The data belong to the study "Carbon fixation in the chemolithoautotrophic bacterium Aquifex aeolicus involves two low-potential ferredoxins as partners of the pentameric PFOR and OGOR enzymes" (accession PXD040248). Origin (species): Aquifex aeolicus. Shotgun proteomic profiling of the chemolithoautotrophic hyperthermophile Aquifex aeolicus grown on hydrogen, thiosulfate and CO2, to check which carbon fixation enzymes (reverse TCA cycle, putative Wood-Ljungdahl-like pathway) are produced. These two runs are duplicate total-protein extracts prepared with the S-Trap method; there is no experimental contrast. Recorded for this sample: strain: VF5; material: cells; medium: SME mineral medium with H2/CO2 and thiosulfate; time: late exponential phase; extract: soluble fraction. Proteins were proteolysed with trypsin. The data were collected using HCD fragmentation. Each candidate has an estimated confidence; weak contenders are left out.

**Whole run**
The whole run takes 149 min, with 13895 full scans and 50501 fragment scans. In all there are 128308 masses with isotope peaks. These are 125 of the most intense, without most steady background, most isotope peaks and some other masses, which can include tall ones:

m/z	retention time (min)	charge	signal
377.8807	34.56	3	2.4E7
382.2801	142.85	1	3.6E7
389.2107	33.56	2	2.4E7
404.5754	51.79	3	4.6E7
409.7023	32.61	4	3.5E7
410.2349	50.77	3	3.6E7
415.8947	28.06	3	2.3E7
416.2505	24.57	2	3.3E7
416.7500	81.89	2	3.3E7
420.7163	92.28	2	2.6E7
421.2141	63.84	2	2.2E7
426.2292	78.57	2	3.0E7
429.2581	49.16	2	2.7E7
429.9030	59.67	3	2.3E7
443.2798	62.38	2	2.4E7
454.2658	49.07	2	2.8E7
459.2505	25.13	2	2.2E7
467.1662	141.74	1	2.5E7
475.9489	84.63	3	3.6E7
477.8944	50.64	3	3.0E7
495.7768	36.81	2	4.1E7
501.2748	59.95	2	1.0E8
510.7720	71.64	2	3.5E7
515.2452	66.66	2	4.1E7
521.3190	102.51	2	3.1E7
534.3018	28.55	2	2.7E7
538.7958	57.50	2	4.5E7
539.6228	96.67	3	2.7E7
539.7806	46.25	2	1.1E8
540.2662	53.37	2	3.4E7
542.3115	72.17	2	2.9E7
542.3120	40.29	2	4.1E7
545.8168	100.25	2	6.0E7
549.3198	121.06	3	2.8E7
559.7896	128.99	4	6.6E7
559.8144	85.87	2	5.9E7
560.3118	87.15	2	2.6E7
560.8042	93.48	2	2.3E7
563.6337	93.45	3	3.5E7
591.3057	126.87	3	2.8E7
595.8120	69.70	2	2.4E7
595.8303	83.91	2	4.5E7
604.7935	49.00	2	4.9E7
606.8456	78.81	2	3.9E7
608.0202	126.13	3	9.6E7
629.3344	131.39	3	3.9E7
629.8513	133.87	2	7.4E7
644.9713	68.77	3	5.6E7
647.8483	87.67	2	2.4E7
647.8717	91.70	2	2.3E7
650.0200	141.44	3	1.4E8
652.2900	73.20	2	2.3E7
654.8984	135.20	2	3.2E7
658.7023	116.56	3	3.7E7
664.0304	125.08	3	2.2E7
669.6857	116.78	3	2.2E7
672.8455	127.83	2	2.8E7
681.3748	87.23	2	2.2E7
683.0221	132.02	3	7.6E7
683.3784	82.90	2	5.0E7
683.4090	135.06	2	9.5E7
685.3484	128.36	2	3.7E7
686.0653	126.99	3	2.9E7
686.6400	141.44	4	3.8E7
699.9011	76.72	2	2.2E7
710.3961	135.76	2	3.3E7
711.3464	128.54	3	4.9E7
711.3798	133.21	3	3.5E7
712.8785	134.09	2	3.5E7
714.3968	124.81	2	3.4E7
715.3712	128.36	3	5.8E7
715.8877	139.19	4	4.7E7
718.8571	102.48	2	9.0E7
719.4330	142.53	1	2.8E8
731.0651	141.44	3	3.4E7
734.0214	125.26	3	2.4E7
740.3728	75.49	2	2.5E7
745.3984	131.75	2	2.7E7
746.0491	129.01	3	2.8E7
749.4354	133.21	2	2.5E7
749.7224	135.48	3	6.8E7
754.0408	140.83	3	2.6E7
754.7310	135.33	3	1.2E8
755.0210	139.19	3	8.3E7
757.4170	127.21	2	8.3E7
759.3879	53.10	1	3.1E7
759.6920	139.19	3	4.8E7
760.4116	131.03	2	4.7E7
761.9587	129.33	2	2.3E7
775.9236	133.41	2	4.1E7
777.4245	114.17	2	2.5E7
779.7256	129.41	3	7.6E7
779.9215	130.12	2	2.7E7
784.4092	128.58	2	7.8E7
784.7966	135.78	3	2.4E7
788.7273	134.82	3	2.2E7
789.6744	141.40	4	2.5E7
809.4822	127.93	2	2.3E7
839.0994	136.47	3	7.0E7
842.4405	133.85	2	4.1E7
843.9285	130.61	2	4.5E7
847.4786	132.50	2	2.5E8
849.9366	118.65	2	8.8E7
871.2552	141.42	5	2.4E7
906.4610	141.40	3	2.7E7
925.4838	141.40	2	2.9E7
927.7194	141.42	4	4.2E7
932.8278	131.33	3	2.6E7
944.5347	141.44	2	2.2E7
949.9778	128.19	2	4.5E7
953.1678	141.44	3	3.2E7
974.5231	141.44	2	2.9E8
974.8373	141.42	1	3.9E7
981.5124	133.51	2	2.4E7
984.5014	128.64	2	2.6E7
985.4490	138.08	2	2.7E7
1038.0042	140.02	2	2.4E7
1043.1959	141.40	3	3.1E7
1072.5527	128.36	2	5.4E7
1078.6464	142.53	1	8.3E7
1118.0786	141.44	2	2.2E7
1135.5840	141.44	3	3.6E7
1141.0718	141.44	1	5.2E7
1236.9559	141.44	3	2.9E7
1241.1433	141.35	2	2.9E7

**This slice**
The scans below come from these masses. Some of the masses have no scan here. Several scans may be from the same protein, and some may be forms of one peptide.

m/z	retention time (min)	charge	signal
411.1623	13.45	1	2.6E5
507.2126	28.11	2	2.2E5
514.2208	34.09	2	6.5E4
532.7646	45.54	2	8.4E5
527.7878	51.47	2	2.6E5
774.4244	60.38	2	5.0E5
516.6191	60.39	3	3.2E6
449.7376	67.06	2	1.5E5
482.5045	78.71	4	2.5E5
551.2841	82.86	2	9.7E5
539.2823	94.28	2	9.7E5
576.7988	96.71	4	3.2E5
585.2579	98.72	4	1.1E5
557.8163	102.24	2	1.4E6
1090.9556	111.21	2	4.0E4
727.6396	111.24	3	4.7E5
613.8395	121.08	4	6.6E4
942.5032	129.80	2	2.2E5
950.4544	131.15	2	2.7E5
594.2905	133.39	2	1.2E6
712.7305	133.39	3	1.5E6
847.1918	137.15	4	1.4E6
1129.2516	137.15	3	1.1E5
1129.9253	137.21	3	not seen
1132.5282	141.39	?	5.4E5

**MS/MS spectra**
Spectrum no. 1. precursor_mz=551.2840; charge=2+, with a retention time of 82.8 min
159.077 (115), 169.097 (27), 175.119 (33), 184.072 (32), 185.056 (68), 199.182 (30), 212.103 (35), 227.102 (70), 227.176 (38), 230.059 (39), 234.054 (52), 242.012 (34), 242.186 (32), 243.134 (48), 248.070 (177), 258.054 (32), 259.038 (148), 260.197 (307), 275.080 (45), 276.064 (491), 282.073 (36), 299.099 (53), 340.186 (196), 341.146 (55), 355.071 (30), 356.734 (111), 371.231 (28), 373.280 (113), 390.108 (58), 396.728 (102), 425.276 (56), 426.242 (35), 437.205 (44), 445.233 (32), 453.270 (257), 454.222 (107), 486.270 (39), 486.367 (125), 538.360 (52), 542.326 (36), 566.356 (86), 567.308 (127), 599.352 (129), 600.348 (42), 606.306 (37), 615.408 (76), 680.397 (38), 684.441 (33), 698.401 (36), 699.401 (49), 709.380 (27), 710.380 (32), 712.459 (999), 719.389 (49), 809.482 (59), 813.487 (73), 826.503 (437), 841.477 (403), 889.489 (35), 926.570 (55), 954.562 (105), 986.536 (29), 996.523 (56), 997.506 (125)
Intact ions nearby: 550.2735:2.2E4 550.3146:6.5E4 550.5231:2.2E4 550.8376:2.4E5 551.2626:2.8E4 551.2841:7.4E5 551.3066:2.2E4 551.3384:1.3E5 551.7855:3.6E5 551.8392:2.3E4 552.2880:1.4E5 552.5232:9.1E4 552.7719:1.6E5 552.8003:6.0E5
Matched peaks:
260.197,y2 +IK
373.280,y3 +L
486.367,y4 +L
615.408,y5 +E
712.459,y6 +P
356.734,y6²⁺
826.503,y7 +N
986.536,y8 +C[Carbamidomethyl]
276.064,b2 +DC[Carbamidomethyl]
390.108,b3 +N
242.186,y2-H2O
809.482,y7-NH3
258.054,b2-H2O
248.070,a2
199.182,internal-LL-CO
212.103,internal-NP
227.102,internal-PE
227.176,internal-LL
243.134,internal-EL
275.080,internal-C[Carbamidomethyl]N
340.186,internal-PEL
341.146,internal-NPE
453.270,internal-PELL
566.356,internal-PELLI
Likeliest peptide: DC[Carbamidomethyl]NPELLIK
P(correct): 0.99

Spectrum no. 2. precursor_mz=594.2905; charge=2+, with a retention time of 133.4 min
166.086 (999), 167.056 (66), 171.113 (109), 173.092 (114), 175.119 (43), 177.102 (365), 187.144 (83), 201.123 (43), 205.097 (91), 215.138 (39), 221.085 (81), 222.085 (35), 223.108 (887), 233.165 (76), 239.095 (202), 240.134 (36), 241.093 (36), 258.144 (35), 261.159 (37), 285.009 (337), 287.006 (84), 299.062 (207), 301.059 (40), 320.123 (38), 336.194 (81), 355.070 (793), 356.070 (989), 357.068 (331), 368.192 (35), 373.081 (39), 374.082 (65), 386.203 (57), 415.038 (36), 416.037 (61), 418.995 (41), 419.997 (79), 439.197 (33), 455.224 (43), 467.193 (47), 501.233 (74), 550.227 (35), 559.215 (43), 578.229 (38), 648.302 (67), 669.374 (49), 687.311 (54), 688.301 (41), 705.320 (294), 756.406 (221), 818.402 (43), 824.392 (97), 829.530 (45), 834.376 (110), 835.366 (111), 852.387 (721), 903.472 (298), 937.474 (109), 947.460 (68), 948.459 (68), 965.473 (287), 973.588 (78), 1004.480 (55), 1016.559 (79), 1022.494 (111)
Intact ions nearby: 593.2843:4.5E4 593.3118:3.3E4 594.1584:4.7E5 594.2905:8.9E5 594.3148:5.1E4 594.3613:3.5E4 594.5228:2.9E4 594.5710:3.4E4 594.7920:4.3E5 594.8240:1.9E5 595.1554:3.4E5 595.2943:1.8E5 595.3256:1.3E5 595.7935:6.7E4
Matched peaks:
166.086,y1 +F
223.108,y2 +G
336.194,y3 +L
258.144,b2 +KE
386.203,b3 +Q
501.233,b4 +D
648.302,b5 +F
705.320,b6 +G
852.387,b7 +F
965.473,b8 +L
1022.494,b9 +G
205.097,y2-H2O
240.134,b2-H2O
368.192,b3-H2O
687.311,b6-H2O
834.376,b7-H2O
835.366,b7-NH3
947.460,b8-H2O
1004.480,b9-H2O
824.392,a7
937.474,a8
171.113,internal-LG
233.165,internal-FL-CO
261.159,internal-FL
320.123,internal-DFG
467.193,internal-DFGF
948.459,b8-H2O 13C
Likeliest peptide: KEQDFGFLGF
P(correct): 0.99
Likely co-fragmented peptide: TAIFSYLFAR [z=2] - b2 173.092, y1 175.119, y5 669.374, y6 756.406, y7 903.472, y8 1016.559

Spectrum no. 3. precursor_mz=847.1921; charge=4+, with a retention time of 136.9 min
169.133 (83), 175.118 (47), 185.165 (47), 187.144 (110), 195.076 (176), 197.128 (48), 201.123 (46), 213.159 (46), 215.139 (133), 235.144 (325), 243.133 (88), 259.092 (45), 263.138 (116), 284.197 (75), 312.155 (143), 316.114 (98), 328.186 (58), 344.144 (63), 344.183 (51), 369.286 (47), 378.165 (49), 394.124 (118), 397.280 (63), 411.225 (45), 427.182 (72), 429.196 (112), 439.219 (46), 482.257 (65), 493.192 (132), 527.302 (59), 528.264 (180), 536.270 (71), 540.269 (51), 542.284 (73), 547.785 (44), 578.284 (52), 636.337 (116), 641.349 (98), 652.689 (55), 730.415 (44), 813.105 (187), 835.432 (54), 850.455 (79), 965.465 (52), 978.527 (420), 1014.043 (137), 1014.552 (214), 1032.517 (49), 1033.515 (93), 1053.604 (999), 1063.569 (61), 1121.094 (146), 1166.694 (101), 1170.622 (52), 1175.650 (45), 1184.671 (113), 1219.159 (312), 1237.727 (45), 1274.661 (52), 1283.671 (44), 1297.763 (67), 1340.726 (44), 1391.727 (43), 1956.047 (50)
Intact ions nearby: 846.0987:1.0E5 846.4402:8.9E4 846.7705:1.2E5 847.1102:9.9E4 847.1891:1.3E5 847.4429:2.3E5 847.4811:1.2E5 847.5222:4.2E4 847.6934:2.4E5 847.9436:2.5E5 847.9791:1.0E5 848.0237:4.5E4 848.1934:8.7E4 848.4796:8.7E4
Matched peaks:
439.219,y3 +YEK
965.465,y7
1956.047,y16
978.527,y16²⁺
652.689,y16³⁺
1014.043,y17²⁺ +A
1063.569,y18²⁺ +V
1121.094,y19²⁺ +D
1170.622,y20²⁺ +V
1219.159,y21²⁺ +P
813.105,y21³⁺
1283.671,y22²⁺ +E
263.138,b2 +VY
378.165,b3 +D
493.192,b4 +D
235.144,a2
312.155,internal-PVD
328.186,internal-DLV
344.144,internal-DDI
344.183,internal-TLE
394.124,internal-YDD
411.225,internal-PVDV
482.257,internal-PVDVA
1014.552,y17²⁺ 13C
Likeliest peptide: VYDDITLEPVDVAPPIKDLVVEHEFIYEK
P(correct): 0.90

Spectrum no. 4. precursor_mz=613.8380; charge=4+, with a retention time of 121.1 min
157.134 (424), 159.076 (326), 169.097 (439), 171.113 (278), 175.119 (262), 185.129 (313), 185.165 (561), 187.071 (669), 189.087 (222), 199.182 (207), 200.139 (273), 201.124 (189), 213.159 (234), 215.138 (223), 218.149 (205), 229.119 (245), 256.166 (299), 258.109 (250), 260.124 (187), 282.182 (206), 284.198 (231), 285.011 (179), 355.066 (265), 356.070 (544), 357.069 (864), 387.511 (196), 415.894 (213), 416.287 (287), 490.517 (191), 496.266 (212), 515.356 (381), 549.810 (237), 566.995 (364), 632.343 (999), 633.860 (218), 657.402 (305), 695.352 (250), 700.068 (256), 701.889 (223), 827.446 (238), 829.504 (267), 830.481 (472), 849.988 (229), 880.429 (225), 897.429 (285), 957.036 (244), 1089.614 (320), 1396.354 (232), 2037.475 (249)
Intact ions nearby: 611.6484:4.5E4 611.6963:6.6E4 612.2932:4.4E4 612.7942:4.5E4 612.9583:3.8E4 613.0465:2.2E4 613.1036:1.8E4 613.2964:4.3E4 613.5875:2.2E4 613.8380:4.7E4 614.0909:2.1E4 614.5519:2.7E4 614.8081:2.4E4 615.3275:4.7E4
Matched peaks:
830.481,y7
1089.614,y9 +MK
701.889,y12²⁺ +EAI
849.988,y15²⁺ +PAK
566.995,y15³⁺
957.036,y17²⁺ +VD
187.071,b2 +GE
258.109,b3 +A
159.076,a2
282.182,internal-PAI
284.198,internal-AIV
Likeliest peptide: GEAPAIVDPAKEAIMKPQLTMLK with an M+1 precursor
P(correct): 0.90

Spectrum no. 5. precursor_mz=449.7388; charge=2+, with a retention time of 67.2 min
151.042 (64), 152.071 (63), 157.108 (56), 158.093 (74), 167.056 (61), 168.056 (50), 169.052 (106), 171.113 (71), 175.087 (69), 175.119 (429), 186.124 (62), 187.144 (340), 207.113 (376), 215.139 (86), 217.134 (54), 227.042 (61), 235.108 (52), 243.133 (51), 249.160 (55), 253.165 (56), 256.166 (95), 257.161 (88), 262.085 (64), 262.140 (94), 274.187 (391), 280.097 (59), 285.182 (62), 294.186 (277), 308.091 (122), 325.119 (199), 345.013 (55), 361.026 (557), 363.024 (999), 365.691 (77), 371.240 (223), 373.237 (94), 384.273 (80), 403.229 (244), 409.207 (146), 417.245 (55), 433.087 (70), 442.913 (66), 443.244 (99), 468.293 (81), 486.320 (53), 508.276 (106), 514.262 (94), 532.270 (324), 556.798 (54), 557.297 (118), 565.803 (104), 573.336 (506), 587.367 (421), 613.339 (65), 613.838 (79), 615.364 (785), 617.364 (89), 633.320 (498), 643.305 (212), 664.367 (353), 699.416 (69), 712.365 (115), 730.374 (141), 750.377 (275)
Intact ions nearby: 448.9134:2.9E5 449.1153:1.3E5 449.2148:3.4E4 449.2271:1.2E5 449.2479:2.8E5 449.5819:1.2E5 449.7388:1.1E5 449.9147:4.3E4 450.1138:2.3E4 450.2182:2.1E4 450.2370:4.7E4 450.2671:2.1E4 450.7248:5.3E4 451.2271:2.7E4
Matched peaks:
262.140,y2 +DK
409.207,y3 +F
508.276,y4 +V
664.367,y6 +GV
235.108,b2 +AY
207.113,a2
Likeliest peptide: AYGVVFDK
P(correct): 0.90
Likely co-fragmented peptide: TLRPFPTEEVR [z=3] - y1 175.119, b2 215.139, y2 274.187, b3 371.240, y3 403.229, b4 468.293, y4 532.270, b5 615.364, y5 633.320, y6 730.374

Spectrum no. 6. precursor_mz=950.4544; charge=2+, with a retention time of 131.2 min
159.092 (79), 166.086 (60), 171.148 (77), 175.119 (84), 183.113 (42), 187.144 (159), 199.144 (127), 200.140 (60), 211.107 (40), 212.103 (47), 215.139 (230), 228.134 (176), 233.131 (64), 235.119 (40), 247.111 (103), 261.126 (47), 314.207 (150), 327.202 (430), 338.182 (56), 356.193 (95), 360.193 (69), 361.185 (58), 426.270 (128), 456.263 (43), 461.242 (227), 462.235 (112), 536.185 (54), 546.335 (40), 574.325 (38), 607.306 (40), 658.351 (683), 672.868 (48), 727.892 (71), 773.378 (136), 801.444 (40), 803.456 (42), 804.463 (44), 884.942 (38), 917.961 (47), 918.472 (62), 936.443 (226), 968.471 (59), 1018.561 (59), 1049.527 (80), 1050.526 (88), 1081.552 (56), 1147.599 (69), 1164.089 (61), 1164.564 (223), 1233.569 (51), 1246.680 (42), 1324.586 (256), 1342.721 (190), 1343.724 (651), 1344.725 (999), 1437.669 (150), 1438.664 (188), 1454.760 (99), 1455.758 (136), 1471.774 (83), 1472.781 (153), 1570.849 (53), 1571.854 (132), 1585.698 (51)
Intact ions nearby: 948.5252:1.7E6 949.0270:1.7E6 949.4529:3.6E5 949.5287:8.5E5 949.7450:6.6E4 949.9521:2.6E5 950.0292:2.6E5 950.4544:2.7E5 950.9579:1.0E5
Matched peaks: nothing assigned
Likeliest peptide: no reliable match
Some peaks fit a peptide that may have been co-isolated: TLVM[Oxidation]IC[Carbamidomethyl]DIYDPVTGER [z=2] - y1 175.119, b2 215.139, b3 314.207, y3 361.185, b4 461.242, b5 574.325, y6 658.351, y7 773.378, y8 936.443, y9 1049.527, y11 1324.586, y12 1437.669

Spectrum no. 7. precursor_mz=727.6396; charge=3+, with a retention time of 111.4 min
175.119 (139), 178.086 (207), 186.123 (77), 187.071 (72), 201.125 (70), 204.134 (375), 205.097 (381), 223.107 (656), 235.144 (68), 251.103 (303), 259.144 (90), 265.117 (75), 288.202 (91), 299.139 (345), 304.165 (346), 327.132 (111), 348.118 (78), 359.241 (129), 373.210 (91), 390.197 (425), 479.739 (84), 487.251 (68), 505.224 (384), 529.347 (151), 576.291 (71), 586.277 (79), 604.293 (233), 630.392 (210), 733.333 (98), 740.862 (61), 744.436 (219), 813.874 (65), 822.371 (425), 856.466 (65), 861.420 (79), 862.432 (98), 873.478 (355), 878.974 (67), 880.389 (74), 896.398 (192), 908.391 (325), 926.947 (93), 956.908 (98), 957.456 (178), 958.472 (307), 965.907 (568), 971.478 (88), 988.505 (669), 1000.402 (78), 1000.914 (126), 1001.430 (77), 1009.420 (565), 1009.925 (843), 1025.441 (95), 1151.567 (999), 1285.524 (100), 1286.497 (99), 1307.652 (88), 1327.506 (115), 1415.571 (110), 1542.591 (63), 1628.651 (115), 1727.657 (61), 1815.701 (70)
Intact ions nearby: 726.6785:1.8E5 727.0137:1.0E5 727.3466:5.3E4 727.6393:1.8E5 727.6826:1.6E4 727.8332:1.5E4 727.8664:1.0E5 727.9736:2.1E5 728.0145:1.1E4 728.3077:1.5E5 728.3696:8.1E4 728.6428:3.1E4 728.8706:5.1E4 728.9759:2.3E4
Matched peaks:
204.134,y2 +GK
390.197,y4 +GE
505.224,y5 +D
604.293,y6 +V
733.333,y7 +E
896.398,y8 +Y
1025.441,y9 +E
822.371,y13²⁺
908.391,y15²⁺ +GD
965.907,y16²⁺ +D
1009.420,y17²⁺ +S
251.103,b2 +YS
186.123,y2-H2O
586.277,y6-H2O
956.908,y16-H2O²⁺
1000.914,y17-NH3²⁺
348.118,b3-H2O
223.107,a2
1009.925,y17²⁺ 13C
Likeliest peptide: YSDGDFRWEEYEVDGEGK
P(correct): 0.99

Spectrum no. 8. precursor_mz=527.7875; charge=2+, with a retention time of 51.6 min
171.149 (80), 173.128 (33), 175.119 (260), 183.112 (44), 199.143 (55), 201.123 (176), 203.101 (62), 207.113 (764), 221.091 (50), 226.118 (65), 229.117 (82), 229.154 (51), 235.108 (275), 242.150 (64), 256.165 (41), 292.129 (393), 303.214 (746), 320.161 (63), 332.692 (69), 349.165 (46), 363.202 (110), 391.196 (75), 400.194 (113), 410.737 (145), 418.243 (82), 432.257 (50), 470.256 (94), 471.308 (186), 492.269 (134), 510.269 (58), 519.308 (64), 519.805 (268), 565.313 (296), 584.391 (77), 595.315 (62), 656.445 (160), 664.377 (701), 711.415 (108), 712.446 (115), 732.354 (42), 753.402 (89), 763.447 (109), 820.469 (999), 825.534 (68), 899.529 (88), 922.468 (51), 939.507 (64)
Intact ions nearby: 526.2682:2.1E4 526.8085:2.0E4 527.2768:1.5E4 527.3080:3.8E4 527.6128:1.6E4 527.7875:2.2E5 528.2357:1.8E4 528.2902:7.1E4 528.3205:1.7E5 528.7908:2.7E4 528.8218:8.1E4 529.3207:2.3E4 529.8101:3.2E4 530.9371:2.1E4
Against scan 5, this peptide measures about 156.10 Da heavier. Recurring here: scan 5's b2. Moved by the same mass: that scan's y2 to 418.243 (y3 here), y3 to 565.313 (y4 here), y4 to 664.377 (y5 here), y6 to 820.469 (y7 here).
Matched peaks:
175.119,y1 +R
303.214,y2 +K
418.243,y3 +D
565.313,y4 +F
664.377,y5 +V
332.692,y5²⁺
763.447,y6 +V
820.469,y7 +G
410.737,y7²⁺
492.269,y8²⁺ +Y
235.108,b2 +AY
292.129,b3 +G
391.196,b4 +V
207.113,a2
363.202,a4
171.149,internal-VV-CO
199.143,internal-VV
221.091,internal-YG
256.165,internal-GVV
320.161,internal-YGV
Likeliest peptide: AYGVVFDKR
P(correct): 0.99
Likely co-fragmented peptide: RGADVIVIGR [z=2] - b4 400.194, y6 656.445, b7 711.415, y9 899.529

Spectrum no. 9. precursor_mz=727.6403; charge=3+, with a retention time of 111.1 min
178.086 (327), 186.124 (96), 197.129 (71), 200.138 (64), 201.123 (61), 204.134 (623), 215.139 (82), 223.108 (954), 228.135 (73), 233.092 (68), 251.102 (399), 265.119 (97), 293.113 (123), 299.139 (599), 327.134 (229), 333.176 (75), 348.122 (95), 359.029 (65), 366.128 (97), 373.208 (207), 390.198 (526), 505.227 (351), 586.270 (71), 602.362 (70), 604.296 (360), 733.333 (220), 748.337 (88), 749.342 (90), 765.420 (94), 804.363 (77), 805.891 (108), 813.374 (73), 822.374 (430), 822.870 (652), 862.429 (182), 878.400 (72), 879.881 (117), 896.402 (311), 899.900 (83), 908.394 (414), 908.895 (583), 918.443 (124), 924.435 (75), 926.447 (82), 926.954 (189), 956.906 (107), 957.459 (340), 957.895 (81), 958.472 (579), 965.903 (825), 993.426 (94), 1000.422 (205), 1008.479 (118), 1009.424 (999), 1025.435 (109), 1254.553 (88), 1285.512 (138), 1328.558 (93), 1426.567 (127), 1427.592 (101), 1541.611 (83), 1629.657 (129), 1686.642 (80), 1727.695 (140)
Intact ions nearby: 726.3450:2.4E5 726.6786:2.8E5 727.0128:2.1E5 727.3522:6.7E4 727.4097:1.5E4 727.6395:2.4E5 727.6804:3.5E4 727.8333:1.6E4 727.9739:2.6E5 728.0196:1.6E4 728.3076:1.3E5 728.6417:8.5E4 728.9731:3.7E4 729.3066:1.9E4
Same precursor as scan 7 and at about the same time. The peaks in common include scan 7's y6, y7, y8, y9, y13²⁺, y15²⁺, y16²⁺ and y17²⁺.
Matched peaks:
204.134,y2 +GK
333.176,y3 +E
390.198,y4 +G
505.227,y5 +D
604.296,y6 +V
733.333,y7 +E
896.402,y8 +Y
1025.435,y9 +E
822.374,y13²⁺
879.881,y14²⁺ +D
908.394,y15²⁺ +G
965.903,y16²⁺ +D
1009.424,y17²⁺ +S
251.102,b2 +YS
366.128,b3 +D
1285.512,b10
186.124,y2-H2O
878.400,y8-H2O
813.374,y13-H2O²⁺
956.906,y16-H2O²⁺
1000.422,y17-H2O²⁺
233.092,b2-H2O
348.122,b3-H2O
223.108,a2
265.119,internal-EY-CO
293.113,internal-EY
822.870,y13²⁺ 13C
908.895,y15²⁺ 13C
Likeliest peptide: YSDGDFRWEEYEVDGEGK
P(correct): 0.99

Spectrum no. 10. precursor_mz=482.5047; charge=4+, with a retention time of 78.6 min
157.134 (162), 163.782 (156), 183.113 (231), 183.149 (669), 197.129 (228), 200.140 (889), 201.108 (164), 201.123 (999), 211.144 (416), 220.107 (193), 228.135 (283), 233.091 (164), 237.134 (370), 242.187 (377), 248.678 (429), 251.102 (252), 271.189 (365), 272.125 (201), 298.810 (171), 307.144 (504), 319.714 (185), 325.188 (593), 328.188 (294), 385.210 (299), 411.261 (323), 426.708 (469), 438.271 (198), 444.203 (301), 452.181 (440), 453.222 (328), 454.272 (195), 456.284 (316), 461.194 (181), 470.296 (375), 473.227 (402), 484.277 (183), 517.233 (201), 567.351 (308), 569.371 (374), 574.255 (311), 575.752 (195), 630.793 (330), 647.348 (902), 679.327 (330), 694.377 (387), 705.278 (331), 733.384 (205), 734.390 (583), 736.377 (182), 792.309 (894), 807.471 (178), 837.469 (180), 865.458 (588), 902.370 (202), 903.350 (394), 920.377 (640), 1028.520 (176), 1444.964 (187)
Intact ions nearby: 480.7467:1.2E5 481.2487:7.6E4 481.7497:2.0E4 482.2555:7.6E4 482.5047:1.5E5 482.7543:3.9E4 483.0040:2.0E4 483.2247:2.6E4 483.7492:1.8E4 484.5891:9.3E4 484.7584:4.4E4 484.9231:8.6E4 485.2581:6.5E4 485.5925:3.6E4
Matched peaks:
307.144,y2 +C[Carbamidomethyl]K
444.203,y3 +H
705.278,y5 +C[Carbamidomethyl]T
792.309,y6 +S
920.377,y7 +Q
517.233,y8²⁺ +I
574.255,y9²⁺ +N
630.793,y10²⁺ +L
679.327,y11²⁺ +P
453.222,y11³⁺
242.187,b2 +LK
470.296,b4 +DL
569.371,b5 +V
902.370,y7-H2O
903.350,y7-NH3
452.181,y7-NH3²⁺
438.271,b8-H2O²⁺
733.384,b13-NH3²⁺
325.188,internal-PLN
328.188,internal-DLV
456.284,internal-KDLV
Likeliest peptide: LKDLVPLNIQSC[Carbamidomethyl]THC[Carbamidomethyl]K with an M+1 precursor
P(correct): 0.99

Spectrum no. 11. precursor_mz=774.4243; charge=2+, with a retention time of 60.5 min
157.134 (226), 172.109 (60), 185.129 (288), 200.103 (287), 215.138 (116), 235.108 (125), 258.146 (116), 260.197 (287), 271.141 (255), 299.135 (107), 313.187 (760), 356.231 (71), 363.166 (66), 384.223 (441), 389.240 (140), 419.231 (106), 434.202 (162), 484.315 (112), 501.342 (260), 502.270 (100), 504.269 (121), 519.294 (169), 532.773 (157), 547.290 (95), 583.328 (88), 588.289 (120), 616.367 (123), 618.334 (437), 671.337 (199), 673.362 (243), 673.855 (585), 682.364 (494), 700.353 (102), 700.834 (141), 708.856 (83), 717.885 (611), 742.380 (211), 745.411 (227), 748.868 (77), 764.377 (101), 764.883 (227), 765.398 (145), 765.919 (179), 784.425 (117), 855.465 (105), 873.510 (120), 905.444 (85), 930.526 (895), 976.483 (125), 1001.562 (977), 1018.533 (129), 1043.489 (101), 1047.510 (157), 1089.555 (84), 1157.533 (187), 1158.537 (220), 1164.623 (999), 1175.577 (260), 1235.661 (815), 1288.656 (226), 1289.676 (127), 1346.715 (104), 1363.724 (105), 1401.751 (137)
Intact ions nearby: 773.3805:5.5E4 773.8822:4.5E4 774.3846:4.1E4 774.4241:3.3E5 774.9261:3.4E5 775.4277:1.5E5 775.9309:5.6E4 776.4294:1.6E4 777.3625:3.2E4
Matched peaks:
260.197,y2 +IK
501.342,y4 +QL
616.367,y5 +D
745.411,y6 +E
873.510,y7 +K
930.526,y8 +G
1001.562,y9 +A
1164.623,y10 +Y
1235.661,y11 +A
1363.724,y12 +Q
682.364,y12²⁺
717.885,y13²⁺ +A
185.129,b2 +IA
313.187,b3 +Q
384.223,b4 +A
547.290,b5 +Y
618.334,b6 +A
1047.510,b10
1175.577,b11 +Q
588.289,b11²⁺
1288.656,b12 +L
1401.751,b13 +I
484.315,y4-NH3
673.362,y12-H2O²⁺
673.855,y12-NH3²⁺
1158.537,b11-NH3
157.134,a2
356.231,a4
519.294,a5
765.919,precursor-NH3²⁺
172.109,internal-AQ-CO
200.103,internal-AQ
235.108,internal-AY
258.146,internal-KE
271.141,internal-AQA
363.166,internal-QAY
434.202,internal-AQAY
Likeliest peptide: IAQAYAGKEDQLIK
P(correct): 0.99

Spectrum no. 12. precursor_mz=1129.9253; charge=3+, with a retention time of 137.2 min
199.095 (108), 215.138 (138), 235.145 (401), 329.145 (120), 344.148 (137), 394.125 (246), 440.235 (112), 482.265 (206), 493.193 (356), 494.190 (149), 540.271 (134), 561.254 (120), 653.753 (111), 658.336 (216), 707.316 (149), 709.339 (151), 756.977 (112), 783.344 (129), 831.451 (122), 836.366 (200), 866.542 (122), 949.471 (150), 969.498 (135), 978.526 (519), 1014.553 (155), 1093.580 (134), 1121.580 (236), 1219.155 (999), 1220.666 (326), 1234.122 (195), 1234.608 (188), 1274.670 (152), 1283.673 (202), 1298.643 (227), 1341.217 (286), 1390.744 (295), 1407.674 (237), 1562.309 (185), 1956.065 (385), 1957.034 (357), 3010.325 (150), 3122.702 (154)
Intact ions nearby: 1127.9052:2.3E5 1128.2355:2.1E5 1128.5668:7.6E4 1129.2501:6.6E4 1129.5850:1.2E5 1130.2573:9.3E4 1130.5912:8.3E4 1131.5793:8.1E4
Matched peaks:
978.526,y16²⁺
1219.155,y21²⁺
1283.673,y22²⁺ +E
1390.744,y24²⁺ +TL
1562.309,y27²⁺ +DDI
493.193,b4
1274.670,y22-H2O²⁺
235.145,a2
394.125,internal-YDD
Likeliest peptide: VYDDITLEPVDVAPPIKDLVVEHEFIYEK with an M+2 precursor
P(correct): 0.90

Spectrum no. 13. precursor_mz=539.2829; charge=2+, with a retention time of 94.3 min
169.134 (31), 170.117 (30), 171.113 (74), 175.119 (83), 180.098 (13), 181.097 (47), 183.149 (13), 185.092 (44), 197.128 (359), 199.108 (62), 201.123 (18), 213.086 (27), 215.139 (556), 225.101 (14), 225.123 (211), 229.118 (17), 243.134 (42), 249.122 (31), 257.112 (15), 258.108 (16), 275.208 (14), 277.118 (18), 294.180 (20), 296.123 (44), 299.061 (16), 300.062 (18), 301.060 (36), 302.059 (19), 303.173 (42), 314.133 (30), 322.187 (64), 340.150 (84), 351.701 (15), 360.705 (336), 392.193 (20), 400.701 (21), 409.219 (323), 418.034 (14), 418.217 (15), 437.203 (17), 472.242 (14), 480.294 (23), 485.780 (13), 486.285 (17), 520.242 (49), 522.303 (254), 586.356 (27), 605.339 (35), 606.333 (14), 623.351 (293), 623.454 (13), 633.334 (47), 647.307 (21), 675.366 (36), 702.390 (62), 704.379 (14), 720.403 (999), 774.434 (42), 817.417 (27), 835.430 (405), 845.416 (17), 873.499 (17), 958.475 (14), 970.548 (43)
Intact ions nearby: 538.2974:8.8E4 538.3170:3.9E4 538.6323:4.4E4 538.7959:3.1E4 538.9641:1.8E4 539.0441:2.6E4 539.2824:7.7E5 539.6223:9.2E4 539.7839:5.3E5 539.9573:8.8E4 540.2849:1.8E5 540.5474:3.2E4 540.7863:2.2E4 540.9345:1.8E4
Matched peaks:
175.119,y1 +R
322.187,y2 +F
409.219,y3 +S
522.303,y4 +L
623.351,y5 +T
720.403,y6 +P
360.705,y6²⁺
835.430,y7 +D
418.217,y7²⁺
243.134,b2 +EI
392.193,y3-NH3
605.339,y5-H2O
303.173,y5-H2O²⁺
702.390,y6-H2O
351.701,y6-H2O²⁺
817.417,y7-H2O
225.123,b2-H2O
340.150,b3-H2O
437.203,b4-H2O
215.139,a2
171.113,internal-PT-CO
181.097,internal-PT-H2O
185.092,internal-DP-CO
199.108,internal-PT
201.123,internal-LS
213.086,internal-DP
229.118,internal-ID
296.123,internal-DPT-H2O
314.133,internal-DPT
Likeliest peptide: EIDPTLSFR
P(correct): 0.99

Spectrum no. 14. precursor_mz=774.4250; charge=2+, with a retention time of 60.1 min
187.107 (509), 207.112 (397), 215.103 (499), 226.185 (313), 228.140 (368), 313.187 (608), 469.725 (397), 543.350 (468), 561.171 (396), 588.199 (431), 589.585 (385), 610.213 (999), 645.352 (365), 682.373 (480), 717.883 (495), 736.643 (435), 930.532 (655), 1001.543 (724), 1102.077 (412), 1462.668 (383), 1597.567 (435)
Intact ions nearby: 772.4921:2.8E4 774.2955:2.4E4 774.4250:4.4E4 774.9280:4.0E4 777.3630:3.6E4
Same precursor as scan 11 and at about the same time. Shared peaks include scan 11's b3, y8, y9, y12²⁺ and y13²⁺.
Matched peaks:
930.532,y8
1001.543,y9 +A
682.373,y12²⁺ +QAY
717.883,y13²⁺ +A
313.187,b3 +IAQ
Likeliest peptide: IAQAYAGKEDQLIK
P(correct): 0.90

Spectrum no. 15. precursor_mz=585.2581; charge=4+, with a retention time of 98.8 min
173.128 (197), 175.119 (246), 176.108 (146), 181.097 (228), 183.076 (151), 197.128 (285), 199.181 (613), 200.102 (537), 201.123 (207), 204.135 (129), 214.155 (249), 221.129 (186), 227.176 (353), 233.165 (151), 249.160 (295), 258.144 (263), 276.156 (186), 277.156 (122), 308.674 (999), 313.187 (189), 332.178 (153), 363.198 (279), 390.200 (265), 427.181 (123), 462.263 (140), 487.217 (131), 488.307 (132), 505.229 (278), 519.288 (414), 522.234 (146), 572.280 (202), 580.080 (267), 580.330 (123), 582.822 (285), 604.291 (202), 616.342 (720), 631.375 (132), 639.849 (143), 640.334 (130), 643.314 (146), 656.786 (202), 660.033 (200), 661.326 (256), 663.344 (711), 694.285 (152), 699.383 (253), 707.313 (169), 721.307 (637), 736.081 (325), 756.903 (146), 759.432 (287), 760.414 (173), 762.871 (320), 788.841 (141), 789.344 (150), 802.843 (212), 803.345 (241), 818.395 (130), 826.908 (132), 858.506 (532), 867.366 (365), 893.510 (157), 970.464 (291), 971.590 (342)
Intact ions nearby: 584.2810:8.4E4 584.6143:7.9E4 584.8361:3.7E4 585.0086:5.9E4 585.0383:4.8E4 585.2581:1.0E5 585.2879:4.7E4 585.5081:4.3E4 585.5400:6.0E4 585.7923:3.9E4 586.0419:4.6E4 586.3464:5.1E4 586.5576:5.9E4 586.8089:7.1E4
Matched peaks:
204.135,y2 +GK
390.200,y4 +GE
505.229,y5 +D
604.291,y6 +V
522.234,b4
694.285,b6 +GD
656.786,b10²⁺
721.307,b11²⁺ +E
802.843,b12²⁺ +Y
867.366,b13²⁺ +E
487.217,y5-H2O
803.345,b12²⁺ 13C
Likeliest peptide: RYSDGDFRWEEYEVDGEGK with an M+1 precursor
P(correct): 0.99

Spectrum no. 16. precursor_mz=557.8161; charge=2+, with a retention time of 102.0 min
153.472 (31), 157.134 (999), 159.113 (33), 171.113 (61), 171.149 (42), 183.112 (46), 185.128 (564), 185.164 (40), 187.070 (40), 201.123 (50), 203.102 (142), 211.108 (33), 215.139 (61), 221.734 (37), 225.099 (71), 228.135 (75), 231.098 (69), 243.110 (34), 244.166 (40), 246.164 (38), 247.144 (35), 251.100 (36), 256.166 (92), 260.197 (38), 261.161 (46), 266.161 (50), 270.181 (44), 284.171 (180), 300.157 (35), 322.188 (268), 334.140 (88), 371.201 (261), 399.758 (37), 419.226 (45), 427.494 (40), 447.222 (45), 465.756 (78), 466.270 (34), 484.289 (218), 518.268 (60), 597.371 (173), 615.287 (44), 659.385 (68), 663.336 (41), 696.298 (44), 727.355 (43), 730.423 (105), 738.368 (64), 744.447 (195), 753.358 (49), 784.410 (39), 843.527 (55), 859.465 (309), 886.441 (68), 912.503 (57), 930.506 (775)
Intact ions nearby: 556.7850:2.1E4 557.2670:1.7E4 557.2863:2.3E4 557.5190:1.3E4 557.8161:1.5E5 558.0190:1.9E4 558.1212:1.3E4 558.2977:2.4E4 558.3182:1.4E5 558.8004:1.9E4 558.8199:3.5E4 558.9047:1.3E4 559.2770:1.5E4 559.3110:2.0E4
Matched peaks:
284.171,y2 +HK
371.201,y3 +S
484.289,y4 +L
597.371,y5 +I
744.447,y6 +F
859.465,y7 +D
930.506,y8 +A
465.756,y8²⁺
185.128,b2 +AL
256.166,b3 +A
518.268,b5 +DF
266.161,y2-H2O
466.270,y4-H2O
912.503,y8-H2O
157.134,a2
183.112,internal-LS-H2O
187.070,internal-AD
201.123,internal-LS
225.099,internal-SH
261.161,internal-FI
300.157,internal-LAD
334.140,internal-ADF
447.222,internal-LADF
Likeliest peptide: ALADFILSHK
P(correct): 0.99

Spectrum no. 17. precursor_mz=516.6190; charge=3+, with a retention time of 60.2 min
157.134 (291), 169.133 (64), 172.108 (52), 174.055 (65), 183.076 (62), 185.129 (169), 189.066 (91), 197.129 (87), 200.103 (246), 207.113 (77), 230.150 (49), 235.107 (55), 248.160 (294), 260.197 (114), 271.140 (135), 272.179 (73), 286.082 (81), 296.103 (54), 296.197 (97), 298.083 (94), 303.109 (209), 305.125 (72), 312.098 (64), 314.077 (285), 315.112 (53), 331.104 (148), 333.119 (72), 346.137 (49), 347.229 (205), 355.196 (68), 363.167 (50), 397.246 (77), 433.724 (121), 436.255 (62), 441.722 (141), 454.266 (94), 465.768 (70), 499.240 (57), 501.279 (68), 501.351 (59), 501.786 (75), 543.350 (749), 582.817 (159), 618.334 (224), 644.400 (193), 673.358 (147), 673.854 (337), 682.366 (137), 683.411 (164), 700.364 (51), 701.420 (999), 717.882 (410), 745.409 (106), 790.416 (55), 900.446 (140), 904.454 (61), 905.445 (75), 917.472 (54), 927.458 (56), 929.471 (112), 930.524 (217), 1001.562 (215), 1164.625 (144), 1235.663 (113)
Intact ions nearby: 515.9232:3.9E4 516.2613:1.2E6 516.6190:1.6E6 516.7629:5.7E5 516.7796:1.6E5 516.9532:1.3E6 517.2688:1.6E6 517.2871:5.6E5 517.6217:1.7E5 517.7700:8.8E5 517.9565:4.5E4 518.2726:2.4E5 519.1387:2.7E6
The same neutral mass as scan 14, at another charge and at about the same time. Shared peaks include scan 14's y8, y9, y12²⁺ and y13²⁺.
Matched peaks:
260.197,y2 +IK
745.409,y6
930.524,y8 +GK
465.768,y8²⁺
1001.562,y9 +A
501.279,y9²⁺
1164.625,y10 +Y
582.817,y10²⁺
1235.663,y11 +A
682.366,y12²⁺ +Q
717.882,y13²⁺ +A
185.129,b2 +IA
673.358,y12-H2O²⁺
673.854,y12-NH3²⁺
157.134,a2
271.140,internal-AQA
363.167,internal-QAY
501.786,y9²⁺ 13C
Likeliest peptide: IAQAYAGKEDQLIK
P(correct): 0.99

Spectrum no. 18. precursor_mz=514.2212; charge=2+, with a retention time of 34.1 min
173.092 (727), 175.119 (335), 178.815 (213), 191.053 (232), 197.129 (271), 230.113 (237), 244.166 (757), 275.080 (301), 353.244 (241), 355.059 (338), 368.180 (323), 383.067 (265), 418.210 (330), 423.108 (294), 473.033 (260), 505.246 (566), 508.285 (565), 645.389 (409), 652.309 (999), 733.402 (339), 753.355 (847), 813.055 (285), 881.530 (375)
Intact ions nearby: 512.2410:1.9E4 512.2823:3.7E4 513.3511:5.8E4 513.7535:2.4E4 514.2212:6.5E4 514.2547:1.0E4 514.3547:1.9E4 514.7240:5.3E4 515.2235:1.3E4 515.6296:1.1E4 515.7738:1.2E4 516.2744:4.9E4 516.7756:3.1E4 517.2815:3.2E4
Matched peaks:
244.166,y2 +PK
418.210,y3 +C[Propionamide]
505.246,y4 +S
652.309,y5 +F
753.355,y6 +T
275.080,b2 +NC[Carbamidomethyl]
368.180,y6-H2O²⁺
Likeliest peptide: NC[Carbamidomethyl]TFSC[Propionamide]PK
P(correct): 0.90

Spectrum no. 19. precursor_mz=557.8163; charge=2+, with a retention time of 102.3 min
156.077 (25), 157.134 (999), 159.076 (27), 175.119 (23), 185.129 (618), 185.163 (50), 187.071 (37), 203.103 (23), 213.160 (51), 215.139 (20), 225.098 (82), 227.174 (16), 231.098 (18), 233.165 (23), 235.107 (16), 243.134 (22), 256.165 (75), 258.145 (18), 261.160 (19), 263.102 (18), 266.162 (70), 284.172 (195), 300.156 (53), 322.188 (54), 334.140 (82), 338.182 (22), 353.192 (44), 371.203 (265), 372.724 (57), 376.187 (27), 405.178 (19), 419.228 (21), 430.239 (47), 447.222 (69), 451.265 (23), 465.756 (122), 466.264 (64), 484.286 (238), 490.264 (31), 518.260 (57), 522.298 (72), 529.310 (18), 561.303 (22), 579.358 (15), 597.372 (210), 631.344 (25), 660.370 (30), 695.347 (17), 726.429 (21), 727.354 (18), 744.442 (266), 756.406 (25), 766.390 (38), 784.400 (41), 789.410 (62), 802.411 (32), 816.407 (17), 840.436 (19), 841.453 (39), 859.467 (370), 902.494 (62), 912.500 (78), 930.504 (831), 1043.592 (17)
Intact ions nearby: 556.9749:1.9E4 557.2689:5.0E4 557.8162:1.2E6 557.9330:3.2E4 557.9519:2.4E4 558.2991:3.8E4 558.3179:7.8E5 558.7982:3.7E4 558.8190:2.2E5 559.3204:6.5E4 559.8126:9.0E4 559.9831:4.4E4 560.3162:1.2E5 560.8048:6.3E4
The same precursor as scan 16 and at about the same time. The peaks in common include scan 16's b5, y2, y3, y4, y5, y7, y8 and y8²⁺.
Matched peaks:
284.172,y2 +HK
371.203,y3 +S
484.286,y4 +L
597.372,y5 +I
372.724,y6²⁺ +F
859.467,y7 +D
430.239,y7²⁺
930.504,y8 +A
465.756,y8²⁺
1043.592,y9 +L
522.298,y9²⁺
185.129,b2 +AL
256.165,b3 +A
518.260,b5 +DF
631.344,b6 +I
266.162,y2-H2O
353.192,y3-H2O
579.358,y5-H2O
841.453,y7-H2O
912.500,y8-H2O
157.134,a2
490.264,a5
159.076,internal-AD-CO
187.071,internal-AD
225.098,internal-SH
227.174,internal-IL
233.165,internal-FI-CO
235.107,internal-DF-CO
261.160,internal-FI
263.102,internal-DF
300.156,internal-LAD
334.140,internal-ADF
338.182,internal-LSH
376.187,internal-DFI
447.222,internal-LADF
451.265,internal-ILSH
Likeliest peptide: ALADFILSHK
P(correct): 0.99

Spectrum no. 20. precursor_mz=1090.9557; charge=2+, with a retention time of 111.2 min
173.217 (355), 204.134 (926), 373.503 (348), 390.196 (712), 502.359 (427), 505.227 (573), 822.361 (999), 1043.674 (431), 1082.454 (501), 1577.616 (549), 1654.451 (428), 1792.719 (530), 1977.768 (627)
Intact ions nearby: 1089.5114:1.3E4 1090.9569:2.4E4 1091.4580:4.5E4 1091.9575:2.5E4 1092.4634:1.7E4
The same neutral mass as scan 7, in a different charge state and at about the same time. Shared peaks include scan 7's y2, y4, y5 and y13²⁺.
Matched peaks:
204.134,y2 +GK
390.196,y4 +GE
505.227,y5 +D
822.361,y13²⁺
1577.616,b12
1977.768,b16
1082.454,precursor-NH3²⁺
Likeliest peptide: YSDGDFRWEEYEVDGEGK
P(correct): 0.90

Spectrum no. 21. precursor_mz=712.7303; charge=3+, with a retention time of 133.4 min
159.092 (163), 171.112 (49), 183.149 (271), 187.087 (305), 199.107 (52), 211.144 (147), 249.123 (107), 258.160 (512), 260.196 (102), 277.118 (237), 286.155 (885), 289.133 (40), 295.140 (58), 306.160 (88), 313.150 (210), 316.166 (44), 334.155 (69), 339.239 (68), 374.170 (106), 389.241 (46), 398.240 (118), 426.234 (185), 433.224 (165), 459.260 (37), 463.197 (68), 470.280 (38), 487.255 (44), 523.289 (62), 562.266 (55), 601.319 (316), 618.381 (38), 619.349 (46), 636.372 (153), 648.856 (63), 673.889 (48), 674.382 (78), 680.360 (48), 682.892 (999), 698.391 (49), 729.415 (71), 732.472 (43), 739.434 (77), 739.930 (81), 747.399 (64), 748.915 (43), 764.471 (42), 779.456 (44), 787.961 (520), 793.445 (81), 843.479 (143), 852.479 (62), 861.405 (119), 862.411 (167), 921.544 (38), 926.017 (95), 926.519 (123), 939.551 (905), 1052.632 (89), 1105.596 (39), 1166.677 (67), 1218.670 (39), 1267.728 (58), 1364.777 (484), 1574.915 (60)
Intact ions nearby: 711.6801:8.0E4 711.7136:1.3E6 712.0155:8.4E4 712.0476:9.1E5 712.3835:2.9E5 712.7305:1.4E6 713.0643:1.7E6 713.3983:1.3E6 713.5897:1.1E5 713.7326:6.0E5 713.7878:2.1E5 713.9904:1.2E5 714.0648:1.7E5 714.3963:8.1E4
Matched peaks:
260.196,y2 +LK
389.241,y3 +E
601.319,y5 +PD
729.415,y6 +K
939.551,y8 +PL
470.280,y8²⁺
1052.632,y9 +I
1166.677,y10 +N
1267.728,y11 +T
1364.777,y12 +P
682.892,y12²⁺
739.434,y13²⁺ +L
1574.915,y14 +P
787.961,y14²⁺
852.479,y15²⁺ +E
926.017,y16²⁺ +F
286.155,b2 +VW
433.224,b3 +F
562.266,b4 +E
921.544,y8-H2O
673.889,y12-H2O²⁺
674.382,y12-NH3²⁺
843.479,y15-H2O²⁺
258.160,a2
171.112,internal-PT-CO
183.149,internal-PL-CO
199.107,internal-PT
211.144,internal-PL
249.123,internal-FE-CO
277.118,internal-FE
295.140,internal-PTN-H2O
306.160,internal-WF-CO
313.150,internal-PTN
334.155,internal-WF
339.239,internal-PLK
374.170,internal-FEP
426.234,internal-LPTN
463.197,internal-WFE
487.255,internal-FEPL
523.289,internal-PLPTN
636.372,internal-PLPTNI
680.360,internal-PLKPDE
159.092,immonium W
739.930,y13²⁺ 13C
926.519,y16²⁺ 13C
Likeliest peptide: VWFEPLPTNIPLKPDELK
P(correct): 0.99

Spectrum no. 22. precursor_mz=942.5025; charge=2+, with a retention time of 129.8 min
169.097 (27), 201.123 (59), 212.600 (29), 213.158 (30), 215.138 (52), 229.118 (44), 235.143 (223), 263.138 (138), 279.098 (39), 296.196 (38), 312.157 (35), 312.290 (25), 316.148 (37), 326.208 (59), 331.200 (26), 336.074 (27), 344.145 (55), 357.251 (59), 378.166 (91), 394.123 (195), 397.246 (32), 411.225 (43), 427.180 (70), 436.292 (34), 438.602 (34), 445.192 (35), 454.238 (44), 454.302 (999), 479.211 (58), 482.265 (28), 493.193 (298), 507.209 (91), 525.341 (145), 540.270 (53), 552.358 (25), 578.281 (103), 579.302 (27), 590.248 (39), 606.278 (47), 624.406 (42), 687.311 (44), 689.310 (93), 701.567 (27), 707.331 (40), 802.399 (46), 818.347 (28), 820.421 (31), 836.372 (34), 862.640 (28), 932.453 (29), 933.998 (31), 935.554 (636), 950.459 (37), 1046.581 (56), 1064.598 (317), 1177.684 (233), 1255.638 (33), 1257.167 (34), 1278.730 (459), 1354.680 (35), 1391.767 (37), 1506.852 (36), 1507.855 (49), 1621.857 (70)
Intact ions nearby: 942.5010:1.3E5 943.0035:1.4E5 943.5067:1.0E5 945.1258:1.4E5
Compared with scan 3, the neutral mass is about 1501.75 Da lighter. The peaks in common include scan 3's b2, b3 and b4. Moved by the same mass: scan 3's y16 to 454.302 (y4 here).
Matched peaks:
357.251,y3 +PIK
454.302,y4 +P
525.341,y5 +A
624.406,y6 +V
935.554,y9 +PVD
1064.598,y10 +E
1177.684,y11 +L
1278.730,y12 +T
1506.852,y14 +DI
1621.857,y15 +D
263.138,b2 +VY
378.166,b3 +D
493.193,b4 +D
606.278,b5 +I
707.331,b6 +T
820.421,b7 +L
436.292,y4-H2O
1046.581,y10-H2O
689.310,b6-H2O
802.399,b7-H2O
235.143,a2
578.281,a5
933.998,precursor-NH3²⁺
169.097,internal-AP
201.123,internal-DI-CO
215.138,internal-IT
229.118,internal-DI
279.098,internal-YD
312.157,internal-PVD
344.145,internal-DDI
394.123,internal-YDD
411.225,internal-PVDV
445.192,internal-DDIT
482.265,internal-PVDVA
507.209,internal-YDDI
1507.855,y14 13C
Likeliest peptide: VYDDITLEPVDVAPPIK
P(correct): 0.99

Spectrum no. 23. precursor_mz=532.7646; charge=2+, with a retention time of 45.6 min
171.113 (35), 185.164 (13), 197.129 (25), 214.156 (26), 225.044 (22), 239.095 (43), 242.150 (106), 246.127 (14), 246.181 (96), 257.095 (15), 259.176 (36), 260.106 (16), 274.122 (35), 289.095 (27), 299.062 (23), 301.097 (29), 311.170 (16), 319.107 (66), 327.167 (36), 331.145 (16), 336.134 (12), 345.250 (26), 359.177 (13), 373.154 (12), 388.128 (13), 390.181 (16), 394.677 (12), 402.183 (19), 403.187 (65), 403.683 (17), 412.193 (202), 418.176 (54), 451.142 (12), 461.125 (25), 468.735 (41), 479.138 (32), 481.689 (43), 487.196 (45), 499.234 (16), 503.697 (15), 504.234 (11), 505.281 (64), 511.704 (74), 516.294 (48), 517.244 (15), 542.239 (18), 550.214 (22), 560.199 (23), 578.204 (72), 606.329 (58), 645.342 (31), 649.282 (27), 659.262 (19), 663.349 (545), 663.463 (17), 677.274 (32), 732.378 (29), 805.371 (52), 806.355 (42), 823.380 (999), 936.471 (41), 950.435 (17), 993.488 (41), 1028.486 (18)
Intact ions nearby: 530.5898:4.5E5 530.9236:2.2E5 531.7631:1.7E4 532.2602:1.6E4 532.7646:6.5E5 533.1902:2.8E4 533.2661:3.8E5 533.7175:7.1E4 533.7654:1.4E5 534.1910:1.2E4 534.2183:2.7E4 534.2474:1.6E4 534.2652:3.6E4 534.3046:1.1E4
Matched peaks:
246.181,y2 +VK
345.250,y3 +V
505.281,y4 +C[Carbamidomethyl]
606.329,y5 +T
663.349,y6 +G
823.380,y7 +C[Carbamidomethyl]
412.193,y7²⁺
936.471,y8 +I
468.735,y8²⁺
993.488,y9 +G
242.150,b3 +AGI
402.183,b4 +C[Carbamidomethyl]
645.342,y6-H2O
805.371,y7-H2O
806.355,y7-NH3
403.187,y7-H2O²⁺
403.683,y7-NH3²⁺
542.239,b6-H2O
214.156,a3
171.113,internal-GI
246.127,internal-IC[Carbamidomethyl]-CO
260.106,internal-C[Carbamidomethyl]V
274.122,internal-IC[Carbamidomethyl]
301.097,internal-C[Carbamidomethyl]GT-H2O
319.107,internal-C[Carbamidomethyl]GT
331.145,internal-GIC[Carbamidomethyl]
359.177,internal-C[Carbamidomethyl]VV
418.176,internal-GTC[Carbamidomethyl]V
479.138,internal-C[Carbamidomethyl]GTC[Carbamidomethyl]
Likeliest peptide: AGIC[Carbamidomethyl]GTC[Carbamidomethyl]VVK
P(correct): 0.99

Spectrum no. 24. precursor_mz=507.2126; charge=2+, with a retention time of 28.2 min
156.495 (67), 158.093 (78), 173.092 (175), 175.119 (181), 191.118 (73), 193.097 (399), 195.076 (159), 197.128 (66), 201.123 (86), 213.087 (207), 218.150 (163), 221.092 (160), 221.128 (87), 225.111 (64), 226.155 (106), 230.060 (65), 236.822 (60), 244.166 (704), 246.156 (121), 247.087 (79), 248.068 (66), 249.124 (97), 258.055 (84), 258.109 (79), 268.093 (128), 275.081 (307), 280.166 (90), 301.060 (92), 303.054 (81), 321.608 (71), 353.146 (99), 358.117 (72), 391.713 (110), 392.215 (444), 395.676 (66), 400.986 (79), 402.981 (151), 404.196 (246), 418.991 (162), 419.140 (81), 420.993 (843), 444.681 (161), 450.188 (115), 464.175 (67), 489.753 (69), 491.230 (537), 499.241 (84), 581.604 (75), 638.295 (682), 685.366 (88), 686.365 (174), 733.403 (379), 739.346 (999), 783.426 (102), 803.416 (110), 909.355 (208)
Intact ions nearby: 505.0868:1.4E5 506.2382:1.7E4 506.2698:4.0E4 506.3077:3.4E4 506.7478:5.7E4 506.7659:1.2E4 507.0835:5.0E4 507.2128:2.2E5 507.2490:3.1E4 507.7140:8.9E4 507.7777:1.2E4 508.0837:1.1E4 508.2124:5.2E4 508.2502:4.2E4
Compared with scan 18, the neutral mass is about 14.02 Da lighter. Shared peaks include scan 18's b2 and y2. Shifted by that mass: scan 18's y3 to 404.196, y4 to 491.230, y5 to 638.295, y6 to 739.346.
Matched peaks:
244.166,y2 +PK
404.196,y3 +C[Carbamidomethyl]
491.230,y4 +S
638.295,y5 +F
739.346,y6 +T
450.188,y7²⁺ +C[Carbamidomethyl]
275.081,b2 +NC[Carbamidomethyl]
226.155,y2-H2O
258.055,b2-NH3
358.117,b3-H2O
247.087,a2
Likeliest peptide: NC[Carbamidomethyl]TFSC[Carbamidomethyl]PK
P(correct): 0.99

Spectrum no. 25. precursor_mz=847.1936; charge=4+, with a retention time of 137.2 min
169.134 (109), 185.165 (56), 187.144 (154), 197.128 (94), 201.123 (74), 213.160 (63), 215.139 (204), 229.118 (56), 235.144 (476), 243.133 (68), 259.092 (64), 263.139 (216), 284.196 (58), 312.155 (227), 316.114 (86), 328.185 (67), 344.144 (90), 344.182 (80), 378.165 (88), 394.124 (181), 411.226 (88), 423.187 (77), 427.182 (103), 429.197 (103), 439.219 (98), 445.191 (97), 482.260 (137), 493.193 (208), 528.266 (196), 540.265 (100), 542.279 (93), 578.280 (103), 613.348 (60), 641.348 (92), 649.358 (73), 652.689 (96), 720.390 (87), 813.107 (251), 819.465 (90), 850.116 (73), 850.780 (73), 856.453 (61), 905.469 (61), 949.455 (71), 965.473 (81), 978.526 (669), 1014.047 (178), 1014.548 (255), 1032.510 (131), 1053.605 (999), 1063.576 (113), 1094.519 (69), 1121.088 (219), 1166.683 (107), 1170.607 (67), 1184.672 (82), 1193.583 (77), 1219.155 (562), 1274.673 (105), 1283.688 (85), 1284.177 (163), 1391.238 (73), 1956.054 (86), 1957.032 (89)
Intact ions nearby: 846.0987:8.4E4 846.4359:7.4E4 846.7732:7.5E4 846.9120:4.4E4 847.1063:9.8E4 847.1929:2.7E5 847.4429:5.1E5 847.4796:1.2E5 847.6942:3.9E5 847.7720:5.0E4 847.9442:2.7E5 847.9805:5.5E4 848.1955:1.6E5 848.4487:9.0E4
The same precursor as scan 3 and at about the same time. Recurring here: that scan's y16²⁺, y16³⁺, y17²⁺, y18²⁺, y19²⁺, y21²⁺, y21³⁺ and y22²⁺.
Matched peaks:
439.219,y3 +YEK
965.473,y7
1094.519,y8 +E
1193.583,y9 +V
1956.054,y16
978.526,y16²⁺
652.689,y16³⁺
1014.047,y17²⁺ +A
1063.576,y18²⁺ +V
1121.088,y19²⁺ +D
1219.155,y21²⁺ +PV
813.107,y21³⁺
1283.688,y22²⁺ +E
263.139,b2 +VY
378.165,b3 +D
493.193,b4 +D
949.455,b8
1274.673,y22-H2O²⁺
235.144,a2
169.134,internal-PV-CO
185.165,internal-LV-CO
187.144,internal-IT-CO
197.128,internal-PV
201.123,internal-DI-CO
213.160,internal-LV
215.139,internal-IT
229.118,internal-DI
243.133,internal-LE
312.155,internal-PVD
328.185,internal-DLV
344.144,internal-DDI
344.182,internal-TLE
394.124,internal-YDD
411.226,internal-PVDV
445.191,internal-DDIT
482.260,internal-PVDVA
1014.548,y17²⁺ 13C
Likeliest peptide: VYDDITLEPVDVAPPIKDLVVEHEFIYEK
P(correct): 0.99

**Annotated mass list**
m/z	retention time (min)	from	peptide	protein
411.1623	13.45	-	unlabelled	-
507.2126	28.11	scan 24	NC[Carbamidomethyl]TFSC[Carbamidomethyl]PK	frdB2
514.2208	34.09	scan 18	NC[Carbamidomethyl]TFSC[Propionamide]PK	frdB2
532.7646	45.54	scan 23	AGIC[Carbamidomethyl]GTC[Carbamidomethyl]VVK	frdB2
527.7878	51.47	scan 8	AYGVVFDKR	frdB2
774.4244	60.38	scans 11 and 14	IAQAYAGKEDQLIK	cycB2
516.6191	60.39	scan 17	IAQAYAGKEDQLIK	cycB2
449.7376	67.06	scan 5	AYGVVFDK	frdB2
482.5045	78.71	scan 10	LKDLVPLNIQSC[Carbamidomethyl]THC[Carbamidomethyl]K with an M+1 precursor	frdB2
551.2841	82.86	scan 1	DC[Carbamidomethyl]NPELLIK	frdB2
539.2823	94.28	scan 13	EIDPTLSFR	frdB2
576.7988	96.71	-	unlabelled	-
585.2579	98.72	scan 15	RYSDGDFRWEEYEVDGEGK with an M+1 precursor	frdB2
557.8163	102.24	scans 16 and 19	ALADFILSHK	cycB2
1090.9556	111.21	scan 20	YSDGDFRWEEYEVDGEGK	frdB2
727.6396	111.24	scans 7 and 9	YSDGDFRWEEYEVDGEGK	frdB2
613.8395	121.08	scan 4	GEAPAIVDPAKEAIMKPQLTMLK with an M+1 precursor	cycB2
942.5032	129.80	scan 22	VYDDITLEPVDVAPPIK	frdB2
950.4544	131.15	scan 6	unlabelled	-
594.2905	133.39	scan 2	KEQDFGFLGF	frdB2
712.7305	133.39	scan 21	VWFEPLPTNIPLKPDELK	frdB2
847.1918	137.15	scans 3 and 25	VYDDITLEPVDVAPPIKDLVVEHEFIYEK	frdB2
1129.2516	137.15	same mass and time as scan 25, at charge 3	VYDDITLEPVDVAPPIKDLVVEHEFIYEK	frdB2
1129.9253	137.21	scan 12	VYDDITLEPVDVAPPIKDLVVEHEFIYEK with an M+2 precursor	frdB2
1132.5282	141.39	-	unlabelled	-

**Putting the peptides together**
- Scans 1, 2, 3, 5, 7, 8, 9, 10, 12, 13, 15, 18, 20, 21, 22, 23, 24 and 25: 13 peptides of Fumarate reductase iron-sulfur subunit (frdB2, O66892). These scans cover residues 7-25, 36-44, 49-58, 71-99, 105-122, 158-166, 174-206 and 221-230 of its 230 residues.
- Scans 4, 11, 14, 16, 17 and 19: 3 peptides of Cytochrome c552 (cycB2, O67504). These scans cover residues 47-60, 64-86 and 95-104 of its 104 residues.